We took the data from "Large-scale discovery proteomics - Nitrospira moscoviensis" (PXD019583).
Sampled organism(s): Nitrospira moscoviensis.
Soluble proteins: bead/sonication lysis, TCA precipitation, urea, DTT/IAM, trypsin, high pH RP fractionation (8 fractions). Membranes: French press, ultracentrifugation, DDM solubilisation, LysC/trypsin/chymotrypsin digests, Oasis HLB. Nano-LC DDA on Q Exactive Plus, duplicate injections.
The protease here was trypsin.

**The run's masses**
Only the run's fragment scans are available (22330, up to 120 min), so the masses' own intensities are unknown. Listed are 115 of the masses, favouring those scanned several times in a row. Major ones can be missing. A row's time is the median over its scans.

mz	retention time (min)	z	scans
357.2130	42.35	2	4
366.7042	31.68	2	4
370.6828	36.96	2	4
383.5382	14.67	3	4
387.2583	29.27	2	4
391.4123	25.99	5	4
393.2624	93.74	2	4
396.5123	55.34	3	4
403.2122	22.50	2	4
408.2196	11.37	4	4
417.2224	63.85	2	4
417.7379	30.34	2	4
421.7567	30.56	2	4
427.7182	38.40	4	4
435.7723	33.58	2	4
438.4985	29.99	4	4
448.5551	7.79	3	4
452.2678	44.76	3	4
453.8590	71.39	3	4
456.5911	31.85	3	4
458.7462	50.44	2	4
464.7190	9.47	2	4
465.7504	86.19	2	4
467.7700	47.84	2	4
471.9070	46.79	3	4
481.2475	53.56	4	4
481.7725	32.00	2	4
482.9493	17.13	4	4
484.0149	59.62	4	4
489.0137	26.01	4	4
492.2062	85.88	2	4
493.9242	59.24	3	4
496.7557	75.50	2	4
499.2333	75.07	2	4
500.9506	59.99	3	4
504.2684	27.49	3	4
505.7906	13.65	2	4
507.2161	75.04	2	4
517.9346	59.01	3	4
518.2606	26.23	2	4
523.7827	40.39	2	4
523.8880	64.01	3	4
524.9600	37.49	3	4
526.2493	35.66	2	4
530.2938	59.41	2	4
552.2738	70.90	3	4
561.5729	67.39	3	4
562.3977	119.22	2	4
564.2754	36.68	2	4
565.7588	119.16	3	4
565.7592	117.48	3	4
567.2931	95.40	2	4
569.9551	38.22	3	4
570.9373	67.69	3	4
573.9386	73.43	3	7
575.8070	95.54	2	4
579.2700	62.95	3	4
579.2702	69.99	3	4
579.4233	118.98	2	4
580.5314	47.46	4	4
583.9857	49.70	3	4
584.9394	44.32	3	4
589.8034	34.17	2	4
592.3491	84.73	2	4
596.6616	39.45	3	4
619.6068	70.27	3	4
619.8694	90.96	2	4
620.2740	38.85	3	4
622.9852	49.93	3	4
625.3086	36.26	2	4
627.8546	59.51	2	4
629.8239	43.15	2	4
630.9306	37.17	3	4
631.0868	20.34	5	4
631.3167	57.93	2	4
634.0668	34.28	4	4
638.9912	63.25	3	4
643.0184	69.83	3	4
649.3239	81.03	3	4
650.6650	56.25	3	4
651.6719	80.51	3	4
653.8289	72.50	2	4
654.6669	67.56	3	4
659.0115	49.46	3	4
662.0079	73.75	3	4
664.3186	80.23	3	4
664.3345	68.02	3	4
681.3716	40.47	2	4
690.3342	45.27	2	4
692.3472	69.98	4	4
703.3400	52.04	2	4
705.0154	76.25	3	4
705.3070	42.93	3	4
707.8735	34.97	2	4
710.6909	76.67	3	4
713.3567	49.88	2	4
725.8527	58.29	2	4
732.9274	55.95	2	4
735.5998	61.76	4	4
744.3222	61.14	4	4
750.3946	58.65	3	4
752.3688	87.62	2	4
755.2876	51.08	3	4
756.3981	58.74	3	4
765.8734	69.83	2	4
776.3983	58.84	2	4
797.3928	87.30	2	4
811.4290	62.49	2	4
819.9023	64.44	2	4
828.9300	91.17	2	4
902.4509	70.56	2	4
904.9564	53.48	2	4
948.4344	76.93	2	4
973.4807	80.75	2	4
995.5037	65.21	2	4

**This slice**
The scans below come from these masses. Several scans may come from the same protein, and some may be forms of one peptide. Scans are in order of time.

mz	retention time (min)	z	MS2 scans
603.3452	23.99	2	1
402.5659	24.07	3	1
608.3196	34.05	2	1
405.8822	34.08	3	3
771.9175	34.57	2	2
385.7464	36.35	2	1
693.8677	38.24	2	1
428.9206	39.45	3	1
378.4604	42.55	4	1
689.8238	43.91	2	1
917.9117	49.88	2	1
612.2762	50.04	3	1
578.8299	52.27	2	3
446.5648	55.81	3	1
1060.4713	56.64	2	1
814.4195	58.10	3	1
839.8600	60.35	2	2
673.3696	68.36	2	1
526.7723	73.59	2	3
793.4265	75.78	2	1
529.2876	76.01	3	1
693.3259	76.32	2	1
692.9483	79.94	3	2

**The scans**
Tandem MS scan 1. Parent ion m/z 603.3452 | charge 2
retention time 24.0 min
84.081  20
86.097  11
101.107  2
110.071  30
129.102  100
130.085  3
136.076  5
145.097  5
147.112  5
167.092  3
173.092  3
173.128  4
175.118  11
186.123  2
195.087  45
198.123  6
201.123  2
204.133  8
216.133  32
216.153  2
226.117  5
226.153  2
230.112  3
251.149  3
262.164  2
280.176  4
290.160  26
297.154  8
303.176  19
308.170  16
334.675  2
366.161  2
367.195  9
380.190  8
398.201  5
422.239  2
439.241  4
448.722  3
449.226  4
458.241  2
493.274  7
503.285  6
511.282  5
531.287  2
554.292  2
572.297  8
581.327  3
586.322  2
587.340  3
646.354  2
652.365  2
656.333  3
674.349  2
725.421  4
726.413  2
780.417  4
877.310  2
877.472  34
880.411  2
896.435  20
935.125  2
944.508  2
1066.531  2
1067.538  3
Shortlist:
1. LSKPGAATIYGK (99%)
Protein: cysteine synthase (cysK, A0A0K2GDY0)
Ion assignments:
84.081  20 [imm(K-NH3)]
86.097  11 [imm(L/I)]
101.107  2 [imm(K)]
110.071  30 [n/a]
129.102  100 [y1-H2O+]
130.085  3 [y1-NH3+]
136.076  5 [imm(Y)]
145.097  5 [n/a]
147.112  5 [y1+]
167.092  3 [n/a]
173.092  3 [n/a]
173.128  4 [a2+]
175.118  11 [n/a]
186.123  2 [y2-H2O+]
195.087  45 [n/a]
198.123  6 [n/a]
201.123  2 [b2+]
204.133  8 [y2+]
216.133  32 [n/a]
216.153  2 [n/a]
226.117  5 [n/a]
226.153  2 [n/a]
230.112  3 [n/a]
251.149  3 [n/a]
262.164  2 [n/a]
280.176  4 [n/a]
290.160  26 [n/a]
297.154  8 [n/a]
303.176  19 [n/a]
308.170  16 [n/a]
334.675  2 [n/a]
366.161  2 [n/a]
367.195  9 [y3+]
380.190  8 [n/a]
398.201  5 [n/a]
422.239  2 [n/a]
439.241  4 [y9++]
448.722  3 [n/a]
449.226  4 [n/a]
458.241  2 [n/a]
493.274  7 [b10-NH3++]
503.285  6 [y10++]
511.282  5 [n/a]
531.287  2 [n/a]
554.292  2 [n/a]
572.297  8 [n/a]
581.327  3 [y5+]
586.322  2 [n/a]
587.340  3 [n/a]
646.354  2 [n/a]
652.365  2 [y6+]
656.333  3 [n/a]
674.349  2 [n/a]
725.421  4 [n/a]
726.413  2 [b8+]
780.417  4 [y8+]
877.310  2 [n/a]
877.472  34 [y9+]
880.411  2 [n/a]
896.435  20 [n/a]
935.125  2 [n/a]
944.508  2 [n/a]
1066.531  2 [n/a]
1067.538  3 [n/a]
Another precursor seems to contribute: HGIPMHLDGAR/2 at m/z 602.30, with y1+ 175.118, b2+ 195.087, y3+ 303.176, b3+ 308.170, y5+ 531.287, y8+ 896.435

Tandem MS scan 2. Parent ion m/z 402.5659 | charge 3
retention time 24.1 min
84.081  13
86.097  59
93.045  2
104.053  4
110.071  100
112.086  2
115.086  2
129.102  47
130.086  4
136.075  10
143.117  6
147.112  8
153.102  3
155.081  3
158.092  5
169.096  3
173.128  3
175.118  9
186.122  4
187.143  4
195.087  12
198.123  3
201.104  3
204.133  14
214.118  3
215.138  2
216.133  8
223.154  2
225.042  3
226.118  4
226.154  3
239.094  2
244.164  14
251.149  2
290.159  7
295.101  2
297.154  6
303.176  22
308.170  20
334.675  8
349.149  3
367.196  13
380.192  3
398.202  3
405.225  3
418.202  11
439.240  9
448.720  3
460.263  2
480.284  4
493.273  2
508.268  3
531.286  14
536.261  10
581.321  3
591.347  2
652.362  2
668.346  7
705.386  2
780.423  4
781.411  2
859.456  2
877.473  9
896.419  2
Same neutral mass as scan 1, in a different charge state and at about the same time. Recurring here: that scan's y1+, y2+, y3+, y5+, y6+, y8+, y9+ and y9++.
Shortlist:
1. LSKPGAATIYGK (99%)
Protein: cysteine synthase (cysK, A0A0K2GDY0)
Ion assignments:
84.081  13 [imm(K-NH3)]
86.097  59 [imm(L/I)]
93.045  2 [n/a]
104.053  4 [n/a]
110.071  100 [n/a]
112.086  2 [n/a]
115.086  2 [n/a]
129.102  47 [y1-H2O+]
130.086  4 [y1-NH3+]
136.075  10 [imm(Y)]
143.117  6 [n/a]
147.112  8 [y1+]
153.102  3 [n/a]
155.081  3 [n/a]
158.092  5 [n/a]
169.096  3 [n/a]
173.128  3 [a2+]
175.118  9 [n/a]
186.122  4 [y2-H2O+]
187.143  4 [n/a]
195.087  12 [n/a]
198.123  3 [n/a]
201.104  3 [n/a]
204.133  14 [y2+]
214.118  3 [n/a]
215.138  2 [n/a]
216.133  8 [n/a]
223.154  2 [n/a]
225.042  3 [n/a]
226.118  4 [int. PGA]
226.154  3 [n/a]
239.094  2 [n/a]
244.164  14 [n/a]
251.149  2 [n/a]
290.159  7 [n/a]
295.101  2 [n/a]
297.154  6 [int. PGAA]
303.176  22 [n/a]
308.170  20 [n/a]
334.675  8 [n/a]
349.149  3 [n/a]
367.196  13 [y3+]
380.192  3 [n/a]
398.202  3 [int. PGAAT]
405.225  3 [n/a]
418.202  11 [n/a]
439.240  9 [y9++]
448.720  3 [n/a]
460.263  2 [n/a]
480.284  4 [y4+]
493.273  2 [b10-NH3++]
508.268  3 [n/a]
531.286  14 [n/a]
536.261  10 [n/a]
581.321  3 [y5+]
591.347  2 [n/a]
652.362  2 [y6+]
668.346  7 [n/a]
705.386  2 [y7-H2O+]
780.423  4 [y8+]
781.411  2 [n/a]
859.456  2 [y9-H2O+]
877.473  9 [y9+]
896.419  2 [n/a]
Another precursor seems to contribute: HGIPMHLDGAR/3 at m/z 401.87, with y1+ 175.118, b2+ 195.087, y3+ 303.176, b3+ 308.170, b4+ 405.225, y4+ 418.202, y5+ 531.286, b5+ 536.261, y6+ 668.346

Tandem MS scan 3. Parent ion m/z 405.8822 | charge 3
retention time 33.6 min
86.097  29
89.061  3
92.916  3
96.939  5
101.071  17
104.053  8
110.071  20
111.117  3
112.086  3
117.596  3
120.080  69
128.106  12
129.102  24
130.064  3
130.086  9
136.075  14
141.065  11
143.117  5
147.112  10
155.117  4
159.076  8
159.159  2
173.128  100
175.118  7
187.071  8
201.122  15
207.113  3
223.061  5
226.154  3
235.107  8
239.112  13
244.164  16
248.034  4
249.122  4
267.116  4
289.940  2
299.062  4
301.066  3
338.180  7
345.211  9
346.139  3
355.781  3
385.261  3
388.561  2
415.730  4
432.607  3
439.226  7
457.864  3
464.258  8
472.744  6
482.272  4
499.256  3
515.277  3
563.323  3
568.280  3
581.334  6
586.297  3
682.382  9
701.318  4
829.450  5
Shortlist:
1. TVADFTVHTPK (99%)
Protein: IPT/TIG domain-containing protein (NITMOv2_2480, A0A0K2GD69)
Ion assignments:
86.097  29 [n/a]
89.061  3 [n/a]
92.916  3 [n/a]
96.939  5 [n/a]
101.071  17 [n/a]
104.053  8 [n/a]
110.071  20 [imm(H)]
111.117  3 [n/a]
112.086  3 [n/a]
117.596  3 [n/a]
120.080  69 [imm(F)]
128.106  12 [n/a]
129.102  24 [y1-H2O+]
130.064  3 [n/a]
130.086  9 [y1-NH3+]
136.075  14 [n/a]
141.065  11 [n/a]
143.117  5 [n/a]
147.112  10 [y1+]
155.117  4 [n/a]
159.076  8 [int. AD-CO]
159.159  2 [n/a]
173.128  100 [a2+]
175.118  7 [n/a]
187.071  8 [int. AD]
201.122  15 [b2+]
207.113  3 [n/a]
223.061  5 [n/a]
226.154  3 [y2-H2O+]
235.107  8 [n/a]
239.112  13 [int. HT]
244.164  16 [y2+]
248.034  4 [n/a]
249.122  4 [int. FT]
267.116  4 [n/a]
289.940  2 [n/a]
299.062  4 [n/a]
301.066  3 [n/a]
338.180  7 [int. TVH]
345.211  9 [y3+]
346.139  3 [n/a]
355.781  3 [n/a]
385.261  3 [n/a]
388.561  2 [n/a]
415.730  4 [n/a]
432.607  3 [n/a]
439.226  7 [int. TVHT]
457.864  3 [n/a]
464.258  8 [y4-H2O+]
472.744  6 [y8++]
482.272  4 [y4+]
499.256  3 [y9-H2O++]
515.277  3 [n/a]
563.323  3 [y5-H2O+]
568.280  3 [n/a]
581.334  6 [y5+]
586.297  3 [n/a]
682.382  9 [y6+]
701.318  4 [n/a]
829.450  5 [y7+]

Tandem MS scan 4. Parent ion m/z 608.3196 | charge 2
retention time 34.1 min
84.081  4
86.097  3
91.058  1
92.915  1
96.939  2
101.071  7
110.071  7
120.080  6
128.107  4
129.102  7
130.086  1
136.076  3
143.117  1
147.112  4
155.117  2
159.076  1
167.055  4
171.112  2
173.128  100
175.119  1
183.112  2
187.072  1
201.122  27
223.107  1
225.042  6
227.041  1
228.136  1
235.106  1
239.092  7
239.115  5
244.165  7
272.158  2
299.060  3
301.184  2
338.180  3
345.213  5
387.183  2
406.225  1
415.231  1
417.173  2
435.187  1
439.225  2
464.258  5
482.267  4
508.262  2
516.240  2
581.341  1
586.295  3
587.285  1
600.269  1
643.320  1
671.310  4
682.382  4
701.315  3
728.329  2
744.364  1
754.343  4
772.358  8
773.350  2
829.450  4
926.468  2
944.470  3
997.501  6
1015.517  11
The same neutral mass as scan 3, at another charge and at about the same time. Recurring here: that scan's b2+, y1+, y2+, y3+, y4+, y5+, y6+ and y7+.
Shortlist:
1. TVADFTVHTPK (99%)
Protein: IPT/TIG domain-containing protein (NITMOv2_2480, A0A0K2GD69)
Ion assignments:
84.081  4 [imm(K-NH3)]
86.097  3 [n/a]
91.058  1 [n/a]
92.915  1 [n/a]
96.939  2 [n/a]
101.071  7 [n/a]
110.071  7 [imm(H)]
120.080  6 [imm(F)]
128.107  4 [n/a]
129.102  7 [y1-H2O+]
130.086  1 [y1-NH3+]
136.076  3 [n/a]
143.117  1 [int. VA-CO]
147.112  4 [y1+]
155.117  2 [n/a]
159.076  1 [int. AD-CO]
167.055  4 [n/a]
171.112  2 [int. VA]
173.128  100 [a2+]
175.119  1 [n/a]
183.112  2 [b2-H2O+]
187.072  1 [int. AD]
201.122  27 [b2+]
223.107  1 [n/a]
225.042  6 [n/a]
227.041  1 [n/a]
228.136  1 [n/a]
235.106  1 [n/a]
239.092  7 [n/a]
239.115  5 [int. HT]
244.165  7 [y2+]
272.158  2 [b3+]
299.060  3 [n/a]
301.184  2 [n/a]
338.180  3 [int. TVH]
345.213  5 [y3+]
387.183  2 [b4+]
406.225  1 [y7-H2O++]
415.231  1 [y7++]
417.173  2 [n/a]
435.187  1 [int. ADFT]
439.225  2 [int. TVHT]
464.258  5 [y4-H2O+]
482.267  4 [y4+]
508.262  2 [y9++]
516.240  2 [b5-H2O+]
581.341  1 [y5+]
586.295  3 [n/a]
587.285  1 [n/a]
600.269  1 [n/a]
643.320  1 [n/a]
671.310  4 [n/a]
682.382  4 [y6+]
701.315  3 [n/a]
728.329  2 [n/a]
744.364  1 [n/a]
754.343  4 [n/a]
772.358  8 [n/a]
773.350  2 [n/a]
829.450  4 [y7+]
926.468  2 [y8-H2O+]
944.470  3 [y8+]
997.501  6 [y9-H2O+]
1015.517  11 [y9+]

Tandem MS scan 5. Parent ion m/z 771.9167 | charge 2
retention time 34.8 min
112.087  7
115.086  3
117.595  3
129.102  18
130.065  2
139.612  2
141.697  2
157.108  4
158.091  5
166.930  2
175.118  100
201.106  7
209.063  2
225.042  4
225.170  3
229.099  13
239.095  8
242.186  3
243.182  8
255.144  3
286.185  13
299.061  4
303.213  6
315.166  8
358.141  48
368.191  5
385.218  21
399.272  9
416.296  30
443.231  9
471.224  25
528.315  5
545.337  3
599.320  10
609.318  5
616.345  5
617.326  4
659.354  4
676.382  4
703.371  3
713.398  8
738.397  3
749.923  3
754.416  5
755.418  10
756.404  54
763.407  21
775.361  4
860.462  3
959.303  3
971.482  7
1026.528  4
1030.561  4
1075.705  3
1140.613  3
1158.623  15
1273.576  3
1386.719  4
Shortlist:
1. RIDQGIASGQLTQR (99%)
Protein: Uncharacterized protein (NITMOv2_1027, A0A0K2G931)
Ion assignments:
112.087  7 [imm(R-NH3)]
115.086  3 [n/a]
117.595  3 [n/a]
129.102  18 [n/a]
130.065  2 [n/a]
139.612  2 [n/a]
141.697  2 [n/a]
157.108  4 [y1-H2O+]
158.091  5 [y1-NH3+]
166.930  2 [n/a]
175.118  100 [y1+]
201.106  7 [n/a]
209.063  2 [n/a]
225.042  4 [n/a]
225.170  3 [n/a]
229.099  13 [n/a]
239.095  8 [n/a]
242.186  3 [n/a]
243.182  8 [n/a]
255.144  3 [n/a]
286.185  13 [n/a]
299.061  4 [n/a]
303.213  6 [n/a]
315.166  8 [n/a]
358.141  48 [n/a]
368.191  5 [b3-NH3+]
385.218  21 [b3+]
399.272  9 [n/a]
416.296  30 [n/a]
443.231  9 [n/a]
471.224  25 [n/a]
528.315  5 [n/a]
545.337  3 [n/a]
599.320  10 [n/a]
609.318  5 [n/a]
616.345  5 [n/a]
617.326  4 [n/a]
659.354  4 [n/a]
676.382  4 [n/a]
703.371  3 [n/a]
713.398  8 [n/a]
738.397  3 [n/a]
749.923  3 [n/a]
754.416  5 [b7+]
755.418  10 [n/a]
756.404  54 [n/a]
763.407  21 [p-NH3++]
775.361  4 [n/a]
860.462  3 [y8+]
959.303  3 [n/a]
971.482  7 [n/a]
1026.528  4 [b10+]
1030.561  4 [y10+]
1075.705  3 [n/a]
1140.613  3 [y11-H2O+]
1158.623  15 [y11+]
1273.576  3 [n/a]
1386.719  4 [y13+]

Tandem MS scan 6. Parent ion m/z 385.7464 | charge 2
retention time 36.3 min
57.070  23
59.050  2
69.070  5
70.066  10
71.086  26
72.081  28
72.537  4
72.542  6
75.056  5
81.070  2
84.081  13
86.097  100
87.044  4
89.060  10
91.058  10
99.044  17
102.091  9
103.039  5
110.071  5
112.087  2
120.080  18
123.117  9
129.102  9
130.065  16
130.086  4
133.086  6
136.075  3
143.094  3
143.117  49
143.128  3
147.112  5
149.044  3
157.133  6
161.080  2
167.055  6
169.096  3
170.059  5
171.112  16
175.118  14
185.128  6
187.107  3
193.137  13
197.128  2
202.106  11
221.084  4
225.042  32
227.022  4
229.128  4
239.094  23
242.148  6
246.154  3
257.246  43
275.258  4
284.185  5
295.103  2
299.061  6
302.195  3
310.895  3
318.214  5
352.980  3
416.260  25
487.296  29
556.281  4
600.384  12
Shortlist:
1. GIIAGLAR (99%)
Protein: Uncharacterized protein (NITMOv2_0428, A0A0K2G7L1)
Ion assignments:
57.070  23 [n/a]
59.050  2 [n/a]
69.070  5 [n/a]
70.066  10 [n/a]
71.086  26 [n/a]
72.081  28 [n/a]
72.537  4 [n/a]
72.542  6 [n/a]
75.056  5 [n/a]
81.070  2 [n/a]
84.081  13 [n/a]
86.097  100 [imm(L/I)]
87.044  4 [n/a]
89.060  10 [n/a]
91.058  10 [n/a]
99.044  17 [n/a]
102.091  9 [n/a]
103.039  5 [n/a]
110.071  5 [n/a]
112.087  2 [imm(R-NH3)]
120.080  18 [n/a]
123.117  9 [n/a]
129.102  9 [n/a]
130.065  16 [n/a]
130.086  4 [n/a]
133.086  6 [n/a]
136.075  3 [n/a]
143.094  3 [n/a]
143.117  49 [a2+]
143.128  3 [n/a]
147.112  5 [n/a]
149.044  3 [n/a]
157.133  6 [n/a]
161.080  2 [n/a]
167.055  6 [n/a]
169.096  3 [n/a]
170.059  5 [n/a]
171.112  16 [b2+]
175.118  14 [y1+]
185.128  6 [n/a]
187.107  3 [n/a]
193.137  13 [n/a]
197.128  2 [n/a]
202.106  11 [n/a]
221.084  4 [n/a]
225.042  32 [n/a]
227.022  4 [n/a]
229.128  4 [y2-NH3+]
239.094  23 [n/a]
242.148  6 [int. IAG]
246.154  3 [y2+]
257.246  43 [n/a]
275.258  4 [n/a]
284.185  5 [n/a]
295.103  2 [n/a]
299.061  6 [n/a]
302.195  3 [n/a]
310.895  3 [n/a]
318.214  5 [n/a]
352.980  3 [n/a]
416.260  25 [y4+]
487.296  29 [y5+]
556.281  4 [n/a]
600.384  12 [y6+]

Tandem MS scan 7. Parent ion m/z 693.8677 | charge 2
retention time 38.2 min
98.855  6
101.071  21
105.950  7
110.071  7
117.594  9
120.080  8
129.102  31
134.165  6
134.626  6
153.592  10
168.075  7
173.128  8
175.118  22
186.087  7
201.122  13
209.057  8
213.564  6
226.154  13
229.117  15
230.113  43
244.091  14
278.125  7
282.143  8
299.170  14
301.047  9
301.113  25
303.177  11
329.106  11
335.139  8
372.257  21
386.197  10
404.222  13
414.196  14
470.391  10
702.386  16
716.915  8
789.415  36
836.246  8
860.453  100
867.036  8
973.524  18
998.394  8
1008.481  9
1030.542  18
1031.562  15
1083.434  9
Against scan 5, the neutral mass is about 156.10 Da lighter. Recurring here: that scan's y1+ and y8+. Moved by the same mass: scan 5's b3+ to 229.117 (b2+ here).
Shortlist:
1. IDQGIASGQLTQR (99%)
Protein: Uncharacterized protein (NITMOv2_1027, A0A0K2G931)
Ion assignments:
98.855  6 [n/a]
101.071  21 [imm(Q)]
105.950  7 [n/a]
110.071  7 [n/a]
117.594  9 [n/a]
120.080  8 [n/a]
129.102  31 [n/a]
134.165  6 [n/a]
134.626  6 [n/a]
153.592  10 [n/a]
168.075  7 [n/a]
173.128  8 [n/a]
175.118  22 [y1+]
186.087  7 [n/a]
201.122  13 [a2+]
209.057  8 [n/a]
213.564  6 [n/a]
226.154  13 [n/a]
229.117  15 [b2+]
230.113  43 [n/a]
244.091  14 [n/a]
278.125  7 [n/a]
282.143  8 [n/a]
299.170  14 [int. QGI]
301.047  9 [n/a]
301.113  25 [int. DQG]
303.177  11 [y2+]
329.106  11 [n/a]
335.139  8 [n/a]
372.257  21 [n/a]
386.197  10 [n/a]
404.222  13 [y3+]
414.196  14 [b4+]
470.391  10 [n/a]
702.386  16 [y6+]
716.915  8 [n/a]
789.415  36 [y7+]
836.246  8 [n/a]
860.453  100 [y8+]
867.036  8 [n/a]
973.524  18 [n/a]
998.394  8 [n/a]
1008.481  9 [n/a]
1030.542  18 [n/a]
1031.562  15 [n/a]
1083.434  9 [n/a]

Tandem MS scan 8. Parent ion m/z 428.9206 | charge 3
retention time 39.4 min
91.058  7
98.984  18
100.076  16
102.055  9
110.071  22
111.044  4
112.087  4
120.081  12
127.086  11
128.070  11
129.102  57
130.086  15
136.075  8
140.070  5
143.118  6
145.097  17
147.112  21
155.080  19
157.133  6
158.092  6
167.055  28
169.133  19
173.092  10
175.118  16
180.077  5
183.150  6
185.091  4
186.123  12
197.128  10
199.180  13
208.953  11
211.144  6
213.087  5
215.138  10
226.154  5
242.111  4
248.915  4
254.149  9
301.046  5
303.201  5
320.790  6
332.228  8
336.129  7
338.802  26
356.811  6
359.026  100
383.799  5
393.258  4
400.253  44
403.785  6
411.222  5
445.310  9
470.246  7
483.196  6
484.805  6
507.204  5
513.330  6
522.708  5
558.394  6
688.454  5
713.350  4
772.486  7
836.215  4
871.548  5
Shortlist:
1. ATSGPVDVLIGKK (99%)
Protein: IPT/TIG domain-containing protein (NITMOv2_2480, A0A0K2GD69)
Ion assignments:
91.058  7 [n/a]
98.984  18 [n/a]
100.076  16 [n/a]
102.055  9 [n/a]
110.071  22 [n/a]
111.044  4 [n/a]
112.087  4 [n/a]
120.081  12 [n/a]
127.086  11 [n/a]
128.070  11 [n/a]
129.102  57 [y1-H2O+]
130.086  15 [y1-NH3+]
136.075  8 [n/a]
140.070  5 [n/a]
143.118  6 [n/a]
145.097  17 [a2+]
147.112  21 [y1+]
155.080  19 [b2-H2O+]
157.133  6 [n/a]
158.092  6 [n/a]
167.055  28 [n/a]
169.133  19 [n/a]
173.092  10 [b2+]
175.118  16 [n/a]
180.077  5 [n/a]
183.150  6 [n/a]
185.091  4 [n/a]
186.123  12 [n/a]
197.128  10 [n/a]
199.180  13 [n/a]
208.953  11 [n/a]
211.144  6 [n/a]
213.087  5 [n/a]
215.138  10 [n/a]
226.154  5 [n/a]
242.111  4 [b3-H2O+]
248.915  4 [n/a]
254.149  9 [n/a]
301.046  5 [n/a]
303.201  5 [n/a]
320.790  6 [n/a]
332.228  8 [y3+]
336.129  7 [n/a]
338.802  26 [n/a]
356.811  6 [n/a]
359.026  100 [n/a]
383.799  5 [n/a]
393.258  4 [n/a]
400.253  44 [n/a]
403.785  6 [n/a]
411.222  5 [n/a]
445.310  9 [y4+]
470.246  7 [n/a]
483.196  6 [n/a]
484.805  6 [y9++]
507.204  5 [n/a]
513.330  6 [y10++]
522.708  5 [n/a]
558.394  6 [y5+]
688.454  5 [n/a]
713.350  4 [n/a]
772.486  7 [y7+]
836.215  4 [n/a]
871.548  5 [y8+]

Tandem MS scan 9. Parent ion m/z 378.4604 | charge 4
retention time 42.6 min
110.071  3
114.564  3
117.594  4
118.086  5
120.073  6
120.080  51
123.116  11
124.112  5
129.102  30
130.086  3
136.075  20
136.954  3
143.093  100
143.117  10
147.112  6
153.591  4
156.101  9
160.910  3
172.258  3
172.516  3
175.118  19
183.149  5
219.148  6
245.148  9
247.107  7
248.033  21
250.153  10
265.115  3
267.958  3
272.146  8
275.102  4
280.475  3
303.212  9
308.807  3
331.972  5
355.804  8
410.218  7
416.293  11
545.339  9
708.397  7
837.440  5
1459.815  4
Shortlist:
1. FVKDAIEYEIKR (99%)
Protein: Aspartyl/glutamyl-tRNA(Asn/Gln) amidotransferase subunit B (gatB, A0A0K2GFU3)
Ion assignments:
110.071  3 [n/a]
114.564  3 [n/a]
117.594  4 [n/a]
118.086  5 [n/a]
120.073  6 [n/a]
120.080  51 [imm(F)]
123.116  11 [n/a]
124.112  5 [n/a]
129.102  30 [n/a]
130.086  3 [n/a]
136.075  20 [imm(Y)]
136.954  3 [n/a]
143.093  100 [n/a]
143.117  10 [n/a]
147.112  6 [n/a]
153.591  4 [n/a]
156.101  9 [n/a]
160.910  3 [n/a]
172.258  3 [n/a]
172.516  3 [n/a]
175.118  19 [y1+]
183.149  5 [n/a]
219.148  6 [a2+]
245.148  9 [n/a]
247.107  7 [n/a]
248.033  21 [n/a]
250.153  10 [n/a]
265.115  3 [n/a]
267.958  3 [n/a]
272.146  8 [b5-H2O++]
275.102  4 [n/a]
280.475  3 [n/a]
303.212  9 [y2+]
308.807  3 [n/a]
331.972  5 [n/a]
355.804  8 [n/a]
410.218  7 [y6-H2O++]
416.293  11 [y3+]
545.339  9 [y4+]
708.397  7 [y5+]
837.440  5 [y6+]
1459.815  4 [n/a]

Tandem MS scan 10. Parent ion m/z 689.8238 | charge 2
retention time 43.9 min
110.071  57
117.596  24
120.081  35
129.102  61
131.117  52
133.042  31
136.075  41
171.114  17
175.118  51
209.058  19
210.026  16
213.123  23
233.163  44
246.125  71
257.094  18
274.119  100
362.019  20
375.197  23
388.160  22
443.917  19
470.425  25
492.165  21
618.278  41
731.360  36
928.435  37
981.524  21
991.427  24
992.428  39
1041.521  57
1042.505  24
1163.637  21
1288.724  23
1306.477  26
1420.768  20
Shortlist:
1. IC(cam)LNM(ox)INEAER (99%)
Protein: cysteine synthase (cysK, A0A0K2GDY0)
Ion assignments:
110.071  57 [n/a]
117.596  24 [n/a]
120.081  35 [n/a]
129.102  61 [n/a]
131.117  52 [n/a]
133.042  31 [imm(C(cam))]
136.075  41 [n/a]
171.114  17 [n/a]
175.118  51 [y1+]
209.058  19 [n/a]
210.026  16 [n/a]
213.123  23 [n/a]
233.163  44 [n/a]
246.125  71 [a2+]
257.094  18 [n/a]
274.119  100 [b2+]
362.019  20 [n/a]
375.197  23 [y3+]
388.160  22 [int. C(cam)LN]
443.917  19 [n/a]
470.425  25 [n/a]
492.165  21 [n/a]
618.278  41 [y5+]
731.360  36 [y6+]
928.435  37 [y8-CH4SO+]
981.524  21 [n/a]
991.427  24 [n/a]
992.428  39 [y8+]
1041.521  57 [y9-CH4SO+]
1042.505  24 [n/a]
1163.637  21 [n/a]
1288.724  23 [n/a]
1306.477  26 [n/a]
1420.768  20 [n/a]

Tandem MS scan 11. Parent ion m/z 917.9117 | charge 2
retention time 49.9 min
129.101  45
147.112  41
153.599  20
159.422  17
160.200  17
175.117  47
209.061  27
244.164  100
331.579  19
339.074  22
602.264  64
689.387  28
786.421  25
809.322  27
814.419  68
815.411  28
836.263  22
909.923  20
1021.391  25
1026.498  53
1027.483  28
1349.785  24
Shortlist:
1. RGSWDVLPDGTC(cam)C(cam)SPK (90%)
Protein: IPT/TIG domain-containing protein (NITMOv2_2480, A0A0K2GD69)
Ion assignments:
129.101  45 [y1-H2O+]
147.112  41 [y1+]
153.599  20 [n/a]
159.422  17 [n/a]
160.200  17 [n/a]
175.117  47 [n/a]
209.061  27 [n/a]
244.164  100 [y2+]
331.579  19 [n/a]
339.074  22 [n/a]
602.264  64 [b5+]
689.387  28 [n/a]
786.421  25 [a7+]
809.322  27 [y7+]
814.419  68 [b7+]
815.411  28 [n/a]
836.263  22 [n/a]
909.923  20 [n/a]
1021.391  25 [y9+]
1026.498  53 [b9+]
1027.483  28 [n/a]
1349.785  24 [n/a]

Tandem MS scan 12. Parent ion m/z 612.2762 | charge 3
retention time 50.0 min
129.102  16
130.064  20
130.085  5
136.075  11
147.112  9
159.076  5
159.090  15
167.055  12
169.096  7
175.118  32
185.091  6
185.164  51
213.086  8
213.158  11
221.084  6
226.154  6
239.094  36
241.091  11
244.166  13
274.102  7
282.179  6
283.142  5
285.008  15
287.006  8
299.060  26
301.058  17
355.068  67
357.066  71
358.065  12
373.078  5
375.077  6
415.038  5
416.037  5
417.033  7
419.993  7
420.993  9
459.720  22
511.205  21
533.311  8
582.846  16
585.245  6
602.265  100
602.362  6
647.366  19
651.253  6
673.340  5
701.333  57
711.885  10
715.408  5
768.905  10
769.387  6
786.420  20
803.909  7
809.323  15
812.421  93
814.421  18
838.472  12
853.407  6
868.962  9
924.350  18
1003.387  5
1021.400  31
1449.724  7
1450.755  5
The same neutral mass as scan 11, in a different charge state and at about the same time. The peaks in common include scan 11's b5+, b7+, y1+, y2+, y7+ and y9+.
Shortlist:
1. RGSWDVLPDGTC(cam)C(cam)SPK (99%)
Protein: IPT/TIG domain-containing protein (NITMOv2_2480, A0A0K2GD69)
Ion assignments:
129.102  16 [y1-H2O+]
130.064  20 [n/a]
130.085  5 [y1-NH3+]
136.075  11 [n/a]
147.112  9 [y1+]
159.076  5 [n/a]
159.090  15 [imm(W)]
167.055  12 [n/a]
169.096  7 [n/a]
175.118  32 [n/a]
185.091  6 [n/a]
185.164  51 [n/a]
213.086  8 [n/a]
213.158  11 [n/a]
221.084  6 [n/a]
226.154  6 [y2-H2O+]
239.094  36 [n/a]
241.091  11 [n/a]
244.166  13 [y2+]
274.102  7 [int. DGT]
282.179  6 [n/a]
283.142  5 [n/a]
285.008  15 [n/a]
287.006  8 [n/a]
299.060  26 [n/a]
301.058  17 [n/a]
355.068  67 [n/a]
357.066  71 [n/a]
358.065  12 [n/a]
373.078  5 [n/a]
375.077  6 [n/a]
415.038  5 [n/a]
416.037  5 [n/a]
417.033  7 [n/a]
419.993  7 [n/a]
420.993  9 [n/a]
459.720  22 [n/a]
511.205  21 [y9++]
533.311  8 [n/a]
582.846  16 [n/a]
585.245  6 [n/a]
602.265  100 [b5+]
602.362  6 [n/a]
647.366  19 [n/a]
651.253  6 [y5+]
673.340  5 [a6+]
701.333  57 [b6+]
711.885  10 [n/a]
715.408  5 [n/a]
768.905  10 [n/a]
769.387  6 [n/a]
786.420  20 [a7+]
803.909  7 [n/a]
809.323  15 [y7+]
812.421  93 [n/a]
814.421  18 [b7+]
838.472  12 [n/a]
853.407  6 [n/a]
868.962  9 [n/a]
924.350  18 [y8+]
1003.387  5 [y9-H2O+]
1021.400  31 [y9+]
1449.724  7 [n/a]
1450.755  5 [n/a]

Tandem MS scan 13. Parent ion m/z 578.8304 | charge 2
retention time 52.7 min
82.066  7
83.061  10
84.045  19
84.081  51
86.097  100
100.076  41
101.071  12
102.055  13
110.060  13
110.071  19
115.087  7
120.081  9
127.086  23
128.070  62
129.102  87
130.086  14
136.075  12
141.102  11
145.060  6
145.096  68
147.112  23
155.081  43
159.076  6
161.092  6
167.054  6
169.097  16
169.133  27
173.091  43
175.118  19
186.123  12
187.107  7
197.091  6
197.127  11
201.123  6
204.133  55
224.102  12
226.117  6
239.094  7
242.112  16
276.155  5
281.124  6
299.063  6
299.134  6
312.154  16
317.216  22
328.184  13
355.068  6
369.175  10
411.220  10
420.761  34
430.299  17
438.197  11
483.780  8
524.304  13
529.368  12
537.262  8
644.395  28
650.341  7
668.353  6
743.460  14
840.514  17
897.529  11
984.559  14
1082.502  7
Relative to scan 8, the neutral mass is about 128.09 Da lighter. Shared peaks include scan 8's b2+ and y1+. Shifted by that mass: scan 8's y3+ to 204.133 (y2+ here), y4+ to 317.216 (y3+ here), y5+ to 430.299 (y4+ here), y7+ to 644.395 (y6+ here), y8+ to 743.460 (y7+ here).
Shortlist:
1. ATSGPVDVLIGK (99%)
Protein: IPT/TIG domain-containing protein (NITMOv2_2480, A0A0K2GD69)
Ion assignments:
82.066  7 [n/a]
83.061  10 [n/a]
84.045  19 [n/a]
84.081  51 [imm(K-NH3)]
86.097  100 [imm(L/I)]
100.076  41 [n/a]
101.071  12 [n/a]
102.055  13 [n/a]
110.060  13 [n/a]
110.071  19 [n/a]
115.087  7 [n/a]
120.081  9 [n/a]
127.086  23 [n/a]
128.070  62 [n/a]
129.102  87 [y1-H2O+]
130.086  14 [y1-NH3+]
136.075  12 [n/a]
141.102  11 [n/a]
145.060  6 [int. SG]
145.096  68 [a2+]
147.112  23 [y1+]
155.081  43 [b2-H2O+]
159.076  6 [n/a]
161.092  6 [n/a]
167.054  6 [n/a]
169.097  16 [n/a]
169.133  27 [int. PV-CO]
173.091  43 [b2+]
175.118  19 [n/a]
186.123  12 [y2-H2O+]
187.107  7 [y2-NH3+]
197.091  6 [n/a]
197.127  11 [int. PV]
201.123  6 [n/a]
204.133  55 [y2+]
224.102  12 [n/a]
226.117  6 [n/a]
239.094  7 [n/a]
242.112  16 [b3-H2O+]
276.155  5 [n/a]
281.124  6 [n/a]
299.063  6 [n/a]
299.134  6 [b4-H2O+]
312.154  16 [int. PVD]
317.216  22 [y3+]
328.184  13 [int. DVL]
355.068  6 [n/a]
369.175  10 [int. GPVD]
411.220  10 [int. PVDV]
420.761  34 [y8++]
430.299  17 [y4+]
438.197  11 [n/a]
483.780  8 [y10-H2O++]
524.304  13 [int. PVDVL]
529.368  12 [y5+]
537.262  8 [n/a]
644.395  28 [y6+]
650.341  7 [n/a]
668.353  6 [n/a]
743.460  14 [y7+]
840.514  17 [y8+]
897.529  11 [y9+]
984.559  14 [y10+]
1082.502  7 [n/a]

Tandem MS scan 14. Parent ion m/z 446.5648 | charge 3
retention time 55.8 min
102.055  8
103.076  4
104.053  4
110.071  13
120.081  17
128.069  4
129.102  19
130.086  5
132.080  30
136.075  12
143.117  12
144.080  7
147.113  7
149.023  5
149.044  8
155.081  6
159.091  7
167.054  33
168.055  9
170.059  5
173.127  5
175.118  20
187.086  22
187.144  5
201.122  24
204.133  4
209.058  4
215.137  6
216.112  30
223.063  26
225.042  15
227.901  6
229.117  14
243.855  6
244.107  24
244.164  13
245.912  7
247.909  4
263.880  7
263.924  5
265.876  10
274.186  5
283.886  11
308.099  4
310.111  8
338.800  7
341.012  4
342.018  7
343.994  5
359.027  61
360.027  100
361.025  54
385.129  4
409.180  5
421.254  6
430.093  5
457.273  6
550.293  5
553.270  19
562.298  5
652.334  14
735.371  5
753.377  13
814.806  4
Shortlist:
1. GWIDITVGDHPK (99%)
Protein: Aspartyl/glutamyl-tRNA(Asn/Gln) amidotransferase subunit B (gatB, A0A0K2GFU3)
Ion assignments:
102.055  8 [n/a]
103.076  4 [n/a]
104.053  4 [n/a]
110.071  13 [imm(H)]
120.081  17 [n/a]
128.069  4 [n/a]
129.102  19 [y1-H2O+]
130.086  5 [y1-NH3+]
132.080  30 [n/a]
136.075  12 [n/a]
143.117  12 [n/a]
144.080  7 [n/a]
147.113  7 [y1+]
149.023  5 [n/a]
149.044  8 [n/a]
155.081  6 [n/a]
159.091  7 [imm(W)]
167.054  33 [n/a]
168.055  9 [n/a]
170.059  5 [n/a]
173.127  5 [n/a]
175.118  20 [n/a]
187.086  22 [n/a]
187.144  5 [n/a]
201.122  24 [n/a]
204.133  4 [n/a]
209.058  4 [n/a]
215.137  6 [n/a]
216.112  30 [a2+]
223.063  26 [n/a]
225.042  15 [n/a]
227.901  6 [n/a]
229.117  14 [n/a]
243.855  6 [n/a]
244.107  24 [b2+]
244.164  13 [y2+]
245.912  7 [n/a]
247.909  4 [n/a]
263.880  7 [n/a]
263.924  5 [n/a]
265.876  10 [n/a]
274.186  5 [n/a]
283.886  11 [n/a]
308.099  4 [n/a]
310.111  8 [n/a]
338.800  7 [n/a]
341.012  4 [n/a]
342.018  7 [n/a]
343.994  5 [n/a]
359.027  61 [n/a]
360.027  100 [n/a]
361.025  54 [n/a]
385.129  4 [n/a]
409.180  5 [n/a]
421.254  6 [n/a]
430.093  5 [n/a]
457.273  6 [n/a]
550.293  5 [n/a]
553.270  19 [y5+]
562.298  5 [n/a]
652.334  14 [y6+]
735.371  5 [y7-H2O+]
753.377  13 [y7+]
814.806  4 [n/a]

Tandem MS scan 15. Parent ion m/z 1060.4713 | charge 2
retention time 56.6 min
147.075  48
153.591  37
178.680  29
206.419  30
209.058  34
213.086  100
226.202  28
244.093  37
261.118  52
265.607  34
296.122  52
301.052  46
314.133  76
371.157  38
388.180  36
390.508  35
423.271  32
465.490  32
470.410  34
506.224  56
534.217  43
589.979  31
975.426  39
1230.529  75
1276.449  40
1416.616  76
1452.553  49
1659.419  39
Shortlist:
1. GLPDTGYWNNNRPDASTNQ (90%)
Protein: IPT/TIG domain-containing protein (NITMOv2_2480, A0A0K2GD69)
Ion assignments:
147.075  48 [y1+]
153.591  37 [n/a]
178.680  29 [n/a]
206.419  30 [n/a]
209.058  34 [n/a]
213.086  100 [n/a]
226.202  28 [n/a]
244.093  37 [y2-NH3+]
261.118  52 [y2+]
265.607  34 [n/a]
296.122  52 [int. PDT-H2O]
301.052  46 [n/a]
314.133  76 [int. PDT]
371.157  38 [n/a]
388.180  36 [n/a]
390.508  35 [n/a]
423.271  32 [n/a]
465.490  32 [n/a]
470.410  34 [n/a]
506.224  56 [n/a]
534.217  43 [int. PDTGY]
589.979  31 [n/a]
975.426  39 [n/a]
1230.529  75 [y11+]
1276.449  40 [n/a]
1416.616  76 [y12+]
1452.553  49 [n/a]
1659.419  39 [n/a]

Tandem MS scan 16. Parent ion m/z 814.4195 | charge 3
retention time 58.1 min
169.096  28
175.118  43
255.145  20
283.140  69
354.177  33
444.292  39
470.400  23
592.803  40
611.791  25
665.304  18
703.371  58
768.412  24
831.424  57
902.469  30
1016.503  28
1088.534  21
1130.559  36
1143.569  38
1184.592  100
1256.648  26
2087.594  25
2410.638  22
Shortlist:
1. WKDDKIEVEIPANAQSGDVAVR with an M+1 precursor (90%)
Protein: IPT/TIG domain-containing protein (NITMOv2_2480, A0A0K2GD69)
Ion assignments:
169.096  28 [int. PA]
175.118  43 [y1+]
255.145  20 [n/a]
283.140  69 [int. PAN]
354.177  33 [int. PANA]
444.292  39 [y4+]
470.400  23 [n/a]
592.803  40 [y12++]
611.791  25 [n/a]
665.304  18 [n/a]
703.371  58 [y7+]
768.412  24 [b6-H2O+]
831.424  57 [y8+]
902.469  30 [y9+]
1016.503  28 [y10+]
1088.534  21 [n/a]
1130.559  36 [n/a]
1143.569  38 [b9+]
1184.592  100 [y12+]
1256.648  26 [b10+]
2087.594  25 [n/a]
2410.638  22 [n/a]

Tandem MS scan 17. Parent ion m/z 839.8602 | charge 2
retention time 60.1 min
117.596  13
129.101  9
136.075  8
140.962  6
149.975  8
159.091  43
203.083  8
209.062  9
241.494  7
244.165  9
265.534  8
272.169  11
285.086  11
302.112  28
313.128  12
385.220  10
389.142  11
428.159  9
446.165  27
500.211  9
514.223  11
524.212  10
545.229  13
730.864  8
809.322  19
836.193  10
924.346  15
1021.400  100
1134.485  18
Relative to scan 12, this peptide measures about 156.10 Da lighter. Shared peaks include that scan's y2+, y7+, y8+ and y9+. Moved by the same mass: scan 12's b5+ to 446.165 (b4+ here), b6+ to 545.229 (b5+ here).
Shortlist:
1. GSWDVLPDGTC(cam)C(cam)SPK (90%)
Protein: IPT/TIG domain-containing protein (NITMOv2_2480, A0A0K2GD69)
Ion assignments:
117.596  13 [n/a]
129.101  9 [y1-H2O+]
136.075  8 [n/a]
140.962  6 [n/a]
149.975  8 [n/a]
159.091  43 [imm(W)]
203.083  8 [n/a]
209.062  9 [n/a]
241.494  7 [n/a]
244.165  9 [y2+]
265.534  8 [n/a]
272.169  11 [n/a]
285.086  11 [n/a]
302.112  28 [int. WD]
313.128  12 [b3-H2O+]
385.220  10 [n/a]
389.142  11 [int. SWD]
428.159  9 [b4-H2O+]
446.165  27 [b4+]
500.211  9 [n/a]
514.223  11 [n/a]
524.212  10 [n/a]
545.229  13 [b5+]
730.864  8 [n/a]
809.322  19 [y7+]
836.193  10 [n/a]
924.346  15 [y8+]
1021.400  100 [y9+]
1134.485  18 [y10+]

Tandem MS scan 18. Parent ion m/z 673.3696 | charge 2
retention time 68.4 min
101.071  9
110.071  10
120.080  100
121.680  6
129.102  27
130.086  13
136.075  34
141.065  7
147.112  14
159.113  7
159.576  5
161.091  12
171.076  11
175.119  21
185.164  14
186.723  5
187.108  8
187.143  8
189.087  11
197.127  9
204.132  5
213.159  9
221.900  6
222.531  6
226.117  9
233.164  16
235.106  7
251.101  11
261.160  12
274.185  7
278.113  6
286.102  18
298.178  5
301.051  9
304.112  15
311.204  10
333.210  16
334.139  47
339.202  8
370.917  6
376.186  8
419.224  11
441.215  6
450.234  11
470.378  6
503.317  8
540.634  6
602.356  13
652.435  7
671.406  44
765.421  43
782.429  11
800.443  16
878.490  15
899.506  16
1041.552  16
Shortlist:
1. ADFLVEPAGISVK (99%)
Protein: HEXXH motif domain-containing protein (NITMOv2_3665, A0A0K2GHG4)
Ion assignments:
101.071  9 [n/a]
110.071  10 [n/a]
120.080  100 [imm(F)]
121.680  6 [n/a]
129.102  27 [y1-H2O+]
130.086  13 [y1-NH3+]
136.075  34 [n/a]
141.065  7 [n/a]
147.112  14 [y1+]
159.113  7 [n/a]
159.576  5 [n/a]
161.091  12 [n/a]
171.076  11 [n/a]
175.119  21 [n/a]
185.164  14 [n/a]
186.723  5 [n/a]
187.108  8 [n/a]
187.143  8 [n/a]
189.087  11 [n/a]
197.127  9 [n/a]
204.132  5 [n/a]
213.159  9 [n/a]
221.900  6 [n/a]
222.531  6 [n/a]
226.117  9 [int. PAG]
233.164  16 [n/a]
235.106  7 [n/a]
251.101  11 [n/a]
261.160  12 [n/a]
274.185  7 [n/a]
278.113  6 [n/a]
286.102  18 [n/a]
298.178  5 [n/a]
301.051  9 [n/a]
304.112  15 [n/a]
311.204  10 [n/a]
333.210  16 [y3+]
334.139  47 [b3+]
339.202  8 [int. PAGI]
370.917  6 [n/a]
376.186  8 [int. DFL]
419.224  11 [n/a]
441.215  6 [n/a]
450.234  11 [n/a]
470.378  6 [n/a]
503.317  8 [y5+]
540.634  6 [n/a]
602.356  13 [n/a]
652.435  7 [n/a]
671.406  44 [y7+]
765.421  43 [n/a]
782.429  11 [y8-H2O+]
800.443  16 [y8+]
878.490  15 [n/a]
899.506  16 [y9+]
1041.552  16 [n/a]

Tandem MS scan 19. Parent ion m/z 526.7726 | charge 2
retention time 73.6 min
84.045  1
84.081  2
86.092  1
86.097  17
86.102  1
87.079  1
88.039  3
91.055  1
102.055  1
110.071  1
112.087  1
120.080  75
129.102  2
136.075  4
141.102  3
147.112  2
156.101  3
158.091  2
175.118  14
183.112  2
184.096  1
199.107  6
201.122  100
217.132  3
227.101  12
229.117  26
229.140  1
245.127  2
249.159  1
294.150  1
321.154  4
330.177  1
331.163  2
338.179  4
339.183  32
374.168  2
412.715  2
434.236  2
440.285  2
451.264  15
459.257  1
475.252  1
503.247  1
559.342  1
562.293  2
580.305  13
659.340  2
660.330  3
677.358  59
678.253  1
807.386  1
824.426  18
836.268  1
Shortlist:
1. DIFPELYR (99%)
Protein: Aspartyl/glutamyl-tRNA(Asn/Gln) amidotransferase subunit B (gatB, A0A0K2GFU3)
Ion assignments:
84.045  1 [imm(E-H2O)]
84.081  2 [n/a]
86.092  1 [n/a]
86.097  17 [imm(L/I)]
86.102  1 [n/a]
87.079  1 [n/a]
88.039  3 [a1+]
91.055  1 [n/a]
102.055  1 [imm(E)]
110.071  1 [n/a]
112.087  1 [imm(R-NH3)]
120.080  75 [imm(F)]
129.102  2 [n/a]
136.075  4 [imm(Y)]
141.102  3 [n/a]
147.112  2 [n/a]
156.101  3 [n/a]
158.091  2 [y1-NH3+]
175.118  14 [y1+]
183.112  2 [n/a]
184.096  1 [n/a]
199.107  6 [int. PE-CO]
201.122  100 [a2+]
217.132  3 [int. FP-CO]
227.101  12 [int. PE]
229.117  26 [b2+]
229.140  1 [n/a]
245.127  2 [int. FP]
249.159  1 [n/a]
294.150  1 [n/a]
321.154  4 [y2-NH3+]
330.177  1 [y5-H2O++]
331.163  2 [n/a]
338.179  4 [y2+]
339.183  32 [y5++]
374.168  2 [int. FPE]
412.715  2 [y6++]
434.236  2 [y3-NH3+]
440.285  2 [n/a]
451.264  15 [y3+]
459.257  1 [n/a]
475.252  1 [n/a]
503.247  1 [int. PELY]
559.342  1 [n/a]
562.293  2 [y4-H2O+]
580.305  13 [y4+]
659.340  2 [n/a]
660.330  3 [y5-NH3+]
677.358  59 [y5+]
678.253  1 [n/a]
807.386  1 [n/a]
824.426  18 [y6+]
836.268  1 [n/a]

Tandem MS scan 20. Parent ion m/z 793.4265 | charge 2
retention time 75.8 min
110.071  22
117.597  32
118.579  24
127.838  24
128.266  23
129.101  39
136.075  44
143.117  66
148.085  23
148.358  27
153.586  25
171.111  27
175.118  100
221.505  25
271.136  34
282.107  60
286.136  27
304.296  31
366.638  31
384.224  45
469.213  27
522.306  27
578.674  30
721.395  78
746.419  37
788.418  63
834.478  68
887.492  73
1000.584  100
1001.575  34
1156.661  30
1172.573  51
Shortlist:
1. AVDSGGVLVSEVLANR (90%)
Protein: Putative ABC transporter, permease component (NITMOv2_0969, A0A0K2G8X3)
Ion assignments:
110.071  22 [n/a]
117.597  32 [n/a]
118.579  24 [n/a]
127.838  24 [n/a]
128.266  23 [n/a]
129.101  39 [n/a]
136.075  44 [n/a]
143.117  66 [a2+]
148.085  23 [n/a]
148.358  27 [n/a]
153.586  25 [n/a]
171.111  27 [b2+]
175.118  100 [y1+]
221.505  25 [n/a]
271.136  34 [n/a]
282.107  60 [n/a]
286.136  27 [b3+]
304.296  31 [n/a]
366.638  31 [n/a]
384.224  45 [n/a]
469.213  27 [n/a]
522.306  27 [n/a]
578.674  30 [n/a]
721.395  78 [n/a]
746.419  37 [n/a]
788.418  63 [y7+]
834.478  68 [n/a]
887.492  73 [y8+]
1000.584  100 [y9+]
1001.575  34 [n/a]
1156.661  30 [y11+]
1172.573  51 [n/a]

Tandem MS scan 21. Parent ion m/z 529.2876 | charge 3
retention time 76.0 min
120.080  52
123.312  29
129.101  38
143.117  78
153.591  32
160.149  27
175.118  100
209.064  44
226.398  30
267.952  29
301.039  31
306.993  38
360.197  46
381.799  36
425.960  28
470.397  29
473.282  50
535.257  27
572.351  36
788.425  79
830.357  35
Shortlist:
1. AVDSGGVLVSEVLANR (90%)
Protein: Putative ABC transporter, permease component (NITMOv2_0969, A0A0K2G8X3)
Ion assignments:
120.080  52 [n/a]
123.312  29 [n/a]
129.101  38 [n/a]
143.117  78 [a2+]
153.591  32 [n/a]
160.149  27 [n/a]
175.118  100 [y1+]
209.064  44 [n/a]
226.398  30 [n/a]
267.952  29 [n/a]
301.039  31 [n/a]
306.993  38 [n/a]
360.197  46 [y3+]
381.799  36 [n/a]
425.960  28 [n/a]
470.397  29 [n/a]
473.282  50 [y4+]
535.257  27 [n/a]
572.351  36 [y5+]
788.425  79 [y7+]
830.357  35 [n/a]

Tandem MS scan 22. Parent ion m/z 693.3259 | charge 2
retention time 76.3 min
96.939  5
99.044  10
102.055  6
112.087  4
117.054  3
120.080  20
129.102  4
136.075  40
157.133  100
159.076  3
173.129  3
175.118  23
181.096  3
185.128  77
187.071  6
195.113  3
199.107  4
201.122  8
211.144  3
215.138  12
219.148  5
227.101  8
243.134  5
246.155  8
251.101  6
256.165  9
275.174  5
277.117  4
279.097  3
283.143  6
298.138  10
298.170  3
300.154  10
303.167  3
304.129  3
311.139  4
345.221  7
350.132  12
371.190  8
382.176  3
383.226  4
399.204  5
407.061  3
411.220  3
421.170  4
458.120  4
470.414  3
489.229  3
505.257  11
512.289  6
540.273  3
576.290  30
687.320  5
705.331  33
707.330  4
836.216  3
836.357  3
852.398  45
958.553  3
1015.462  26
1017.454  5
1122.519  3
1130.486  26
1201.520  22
Shortlist:
1. ALADYFEAC(cam)VAR (99%)
Protein: Aspartyl/glutamyl-tRNA(Asn/Gln) amidotransferase subunit B (gatB, A0A0K2GFU3)
Ion assignments:
96.939  5 [n/a]
99.044  10 [n/a]
102.055  6 [imm(E)]
112.087  4 [imm(R-NH3)]
117.054  3 [n/a]
120.080  20 [imm(F)]
129.102  4 [n/a]
136.075  40 [imm(Y)]
157.133  100 [a2+]
159.076  3 [int. AD-CO]
173.129  3 [n/a]
175.118  23 [y1+]
181.096  3 [n/a]
185.128  77 [b2+]
187.071  6 [int. AD]
195.113  3 [n/a]
199.107  4 [n/a]
201.122  8 [n/a]
211.144  3 [n/a]
215.138  12 [n/a]
219.148  5 [n/a]
227.101  8 [n/a]
243.134  5 [n/a]
246.155  8 [y2+]
251.101  6 [int. DY-CO]
256.165  9 [b3+]
275.174  5 [n/a]
277.117  4 [int. FE]
279.097  3 [int. DY]
283.143  6 [int. YF-CO]
298.138  10 [n/a]
298.170  3 [n/a]
300.154  10 [int. LAD]
303.167  3 [n/a]
304.129  3 [n/a]
311.139  4 [int. YF]
345.221  7 [y3+]
350.132  12 [int. ADY]
371.190  8 [b4+]
382.176  3 [n/a]
383.226  4 [n/a]
399.204  5 [n/a]
407.061  3 [n/a]
411.220  3 [n/a]
421.170  4 [n/a]
458.120  4 [n/a]
470.414  3 [n/a]
489.229  3 [n/a]
505.257  11 [y4+]
512.289  6 [n/a]
540.273  3 [n/a]
576.290  30 [y5+]
687.320  5 [y6-H2O+]
705.331  33 [y6+]
707.330  4 [n/a]
836.216  3 [n/a]
836.357  3 [n/a]
852.398  45 [y7+]
958.553  3 [n/a]
1015.462  26 [y8+]
1017.454  5 [n/a]
1122.519  3 [n/a]
1130.486  26 [y9+]
1201.520  22 [y10+]

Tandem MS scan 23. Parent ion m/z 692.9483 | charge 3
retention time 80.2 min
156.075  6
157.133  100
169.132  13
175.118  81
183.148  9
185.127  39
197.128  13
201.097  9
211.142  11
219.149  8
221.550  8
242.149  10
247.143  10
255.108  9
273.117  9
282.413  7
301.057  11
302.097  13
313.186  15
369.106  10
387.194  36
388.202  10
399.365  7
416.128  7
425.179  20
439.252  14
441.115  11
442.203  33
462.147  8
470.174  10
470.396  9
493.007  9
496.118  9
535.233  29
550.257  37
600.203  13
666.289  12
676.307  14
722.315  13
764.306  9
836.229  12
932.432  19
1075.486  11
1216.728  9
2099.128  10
Shortlist: unknown

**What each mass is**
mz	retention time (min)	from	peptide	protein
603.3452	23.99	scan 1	LSKPGAATIYGK	cysK
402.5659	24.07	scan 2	LSKPGAATIYGK	cysK
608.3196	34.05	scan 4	TVADFTVHTPK	IPT/TIG domain-containing protein (A0A0K2GD69)
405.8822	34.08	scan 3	TVADFTVHTPK	IPT/TIG domain-containing protein (A0A0K2GD69)
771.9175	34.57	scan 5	RIDQGIASGQLTQR	Uncharacterized protein (A0A0K2G931)
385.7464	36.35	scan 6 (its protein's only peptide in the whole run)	GIIAGLAR	Uncharacterized protein (A0A0K2G7L1) (rests on one peptide)
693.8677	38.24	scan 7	IDQGIASGQLTQR	Uncharacterized protein (A0A0K2G931)
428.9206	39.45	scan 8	ATSGPVDVLIGKK	IPT/TIG domain-containing protein (A0A0K2GD69)
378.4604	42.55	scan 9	FVKDAIEYEIKR	gatB
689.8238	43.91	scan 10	IC(cam)LNM(ox)INEAER	cysK
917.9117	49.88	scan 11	RGSWDVLPDGTC(cam)C(cam)SPK	IPT/TIG domain-containing protein (A0A0K2GD69)
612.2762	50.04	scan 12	RGSWDVLPDGTC(cam)C(cam)SPK	IPT/TIG domain-containing protein (A0A0K2GD69)
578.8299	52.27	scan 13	ATSGPVDVLIGK	IPT/TIG domain-containing protein (A0A0K2GD69)
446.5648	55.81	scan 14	GWIDITVGDHPK	gatB
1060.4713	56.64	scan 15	GLPDTGYWNNNRPDASTNQ	IPT/TIG domain-containing protein (A0A0K2GD69)
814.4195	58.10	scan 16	WKDDKIEVEIPANAQSGDVAVR with an M+1 precursor	IPT/TIG domain-containing protein (A0A0K2GD69)
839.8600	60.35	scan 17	GSWDVLPDGTC(cam)C(cam)SPK	IPT/TIG domain-containing protein (A0A0K2GD69)
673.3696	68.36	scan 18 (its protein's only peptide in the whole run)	ADFLVEPAGISVK	HEXXH motif domain-containing protein (A0A0K2GHG4) (rests on one peptide)
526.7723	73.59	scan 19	DIFPELYR	gatB
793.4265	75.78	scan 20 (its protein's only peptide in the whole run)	AVDSGGVLVSEVLANR	Putative ABC transporter, permease component (A0A0K2G8X3) (rests on one peptide)
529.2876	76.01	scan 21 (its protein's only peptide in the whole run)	AVDSGGVLVSEVLANR	Putative ABC transporter, permease component (A0A0K2G8X3) (rests on one peptide)
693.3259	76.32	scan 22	ALADYFEAC(cam)VAR	gatB
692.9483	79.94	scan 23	not assigned	-

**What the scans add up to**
- Scans 1, 2 and 10: 2 peptides of cysteine synthase (cysK, A0A0K2GDY0). These scans cover residues 24-35 and 49-59 of its 309 residues.
- Scans 3, 4, 8, 11, 12, 13, 15, 16 and 17: 7 peptides of IPT/TIG domain-containing protein (NITMOv2_2480, A0A0K2GD69). These scans cover residues 84-96, 161-182, 284-294, 519-534 and 550-568 of its 568 residues.
- Scans 5 and 7: 2 peptides of Uncharacterized protein (NITMOv2_1027, A0A0K2G931). These scans cover residues 37-50 of its 107 residues.
- Scans 9, 14, 19 and 22: 4 peptides of Aspartyl/glutamyl-tRNA(Asn/Gln) amidotransferase subunit B (gatB, A0A0K2GFU3). These scans cover residues 103-114, 221-232, 324-335 and 390-397 of its 476 residues.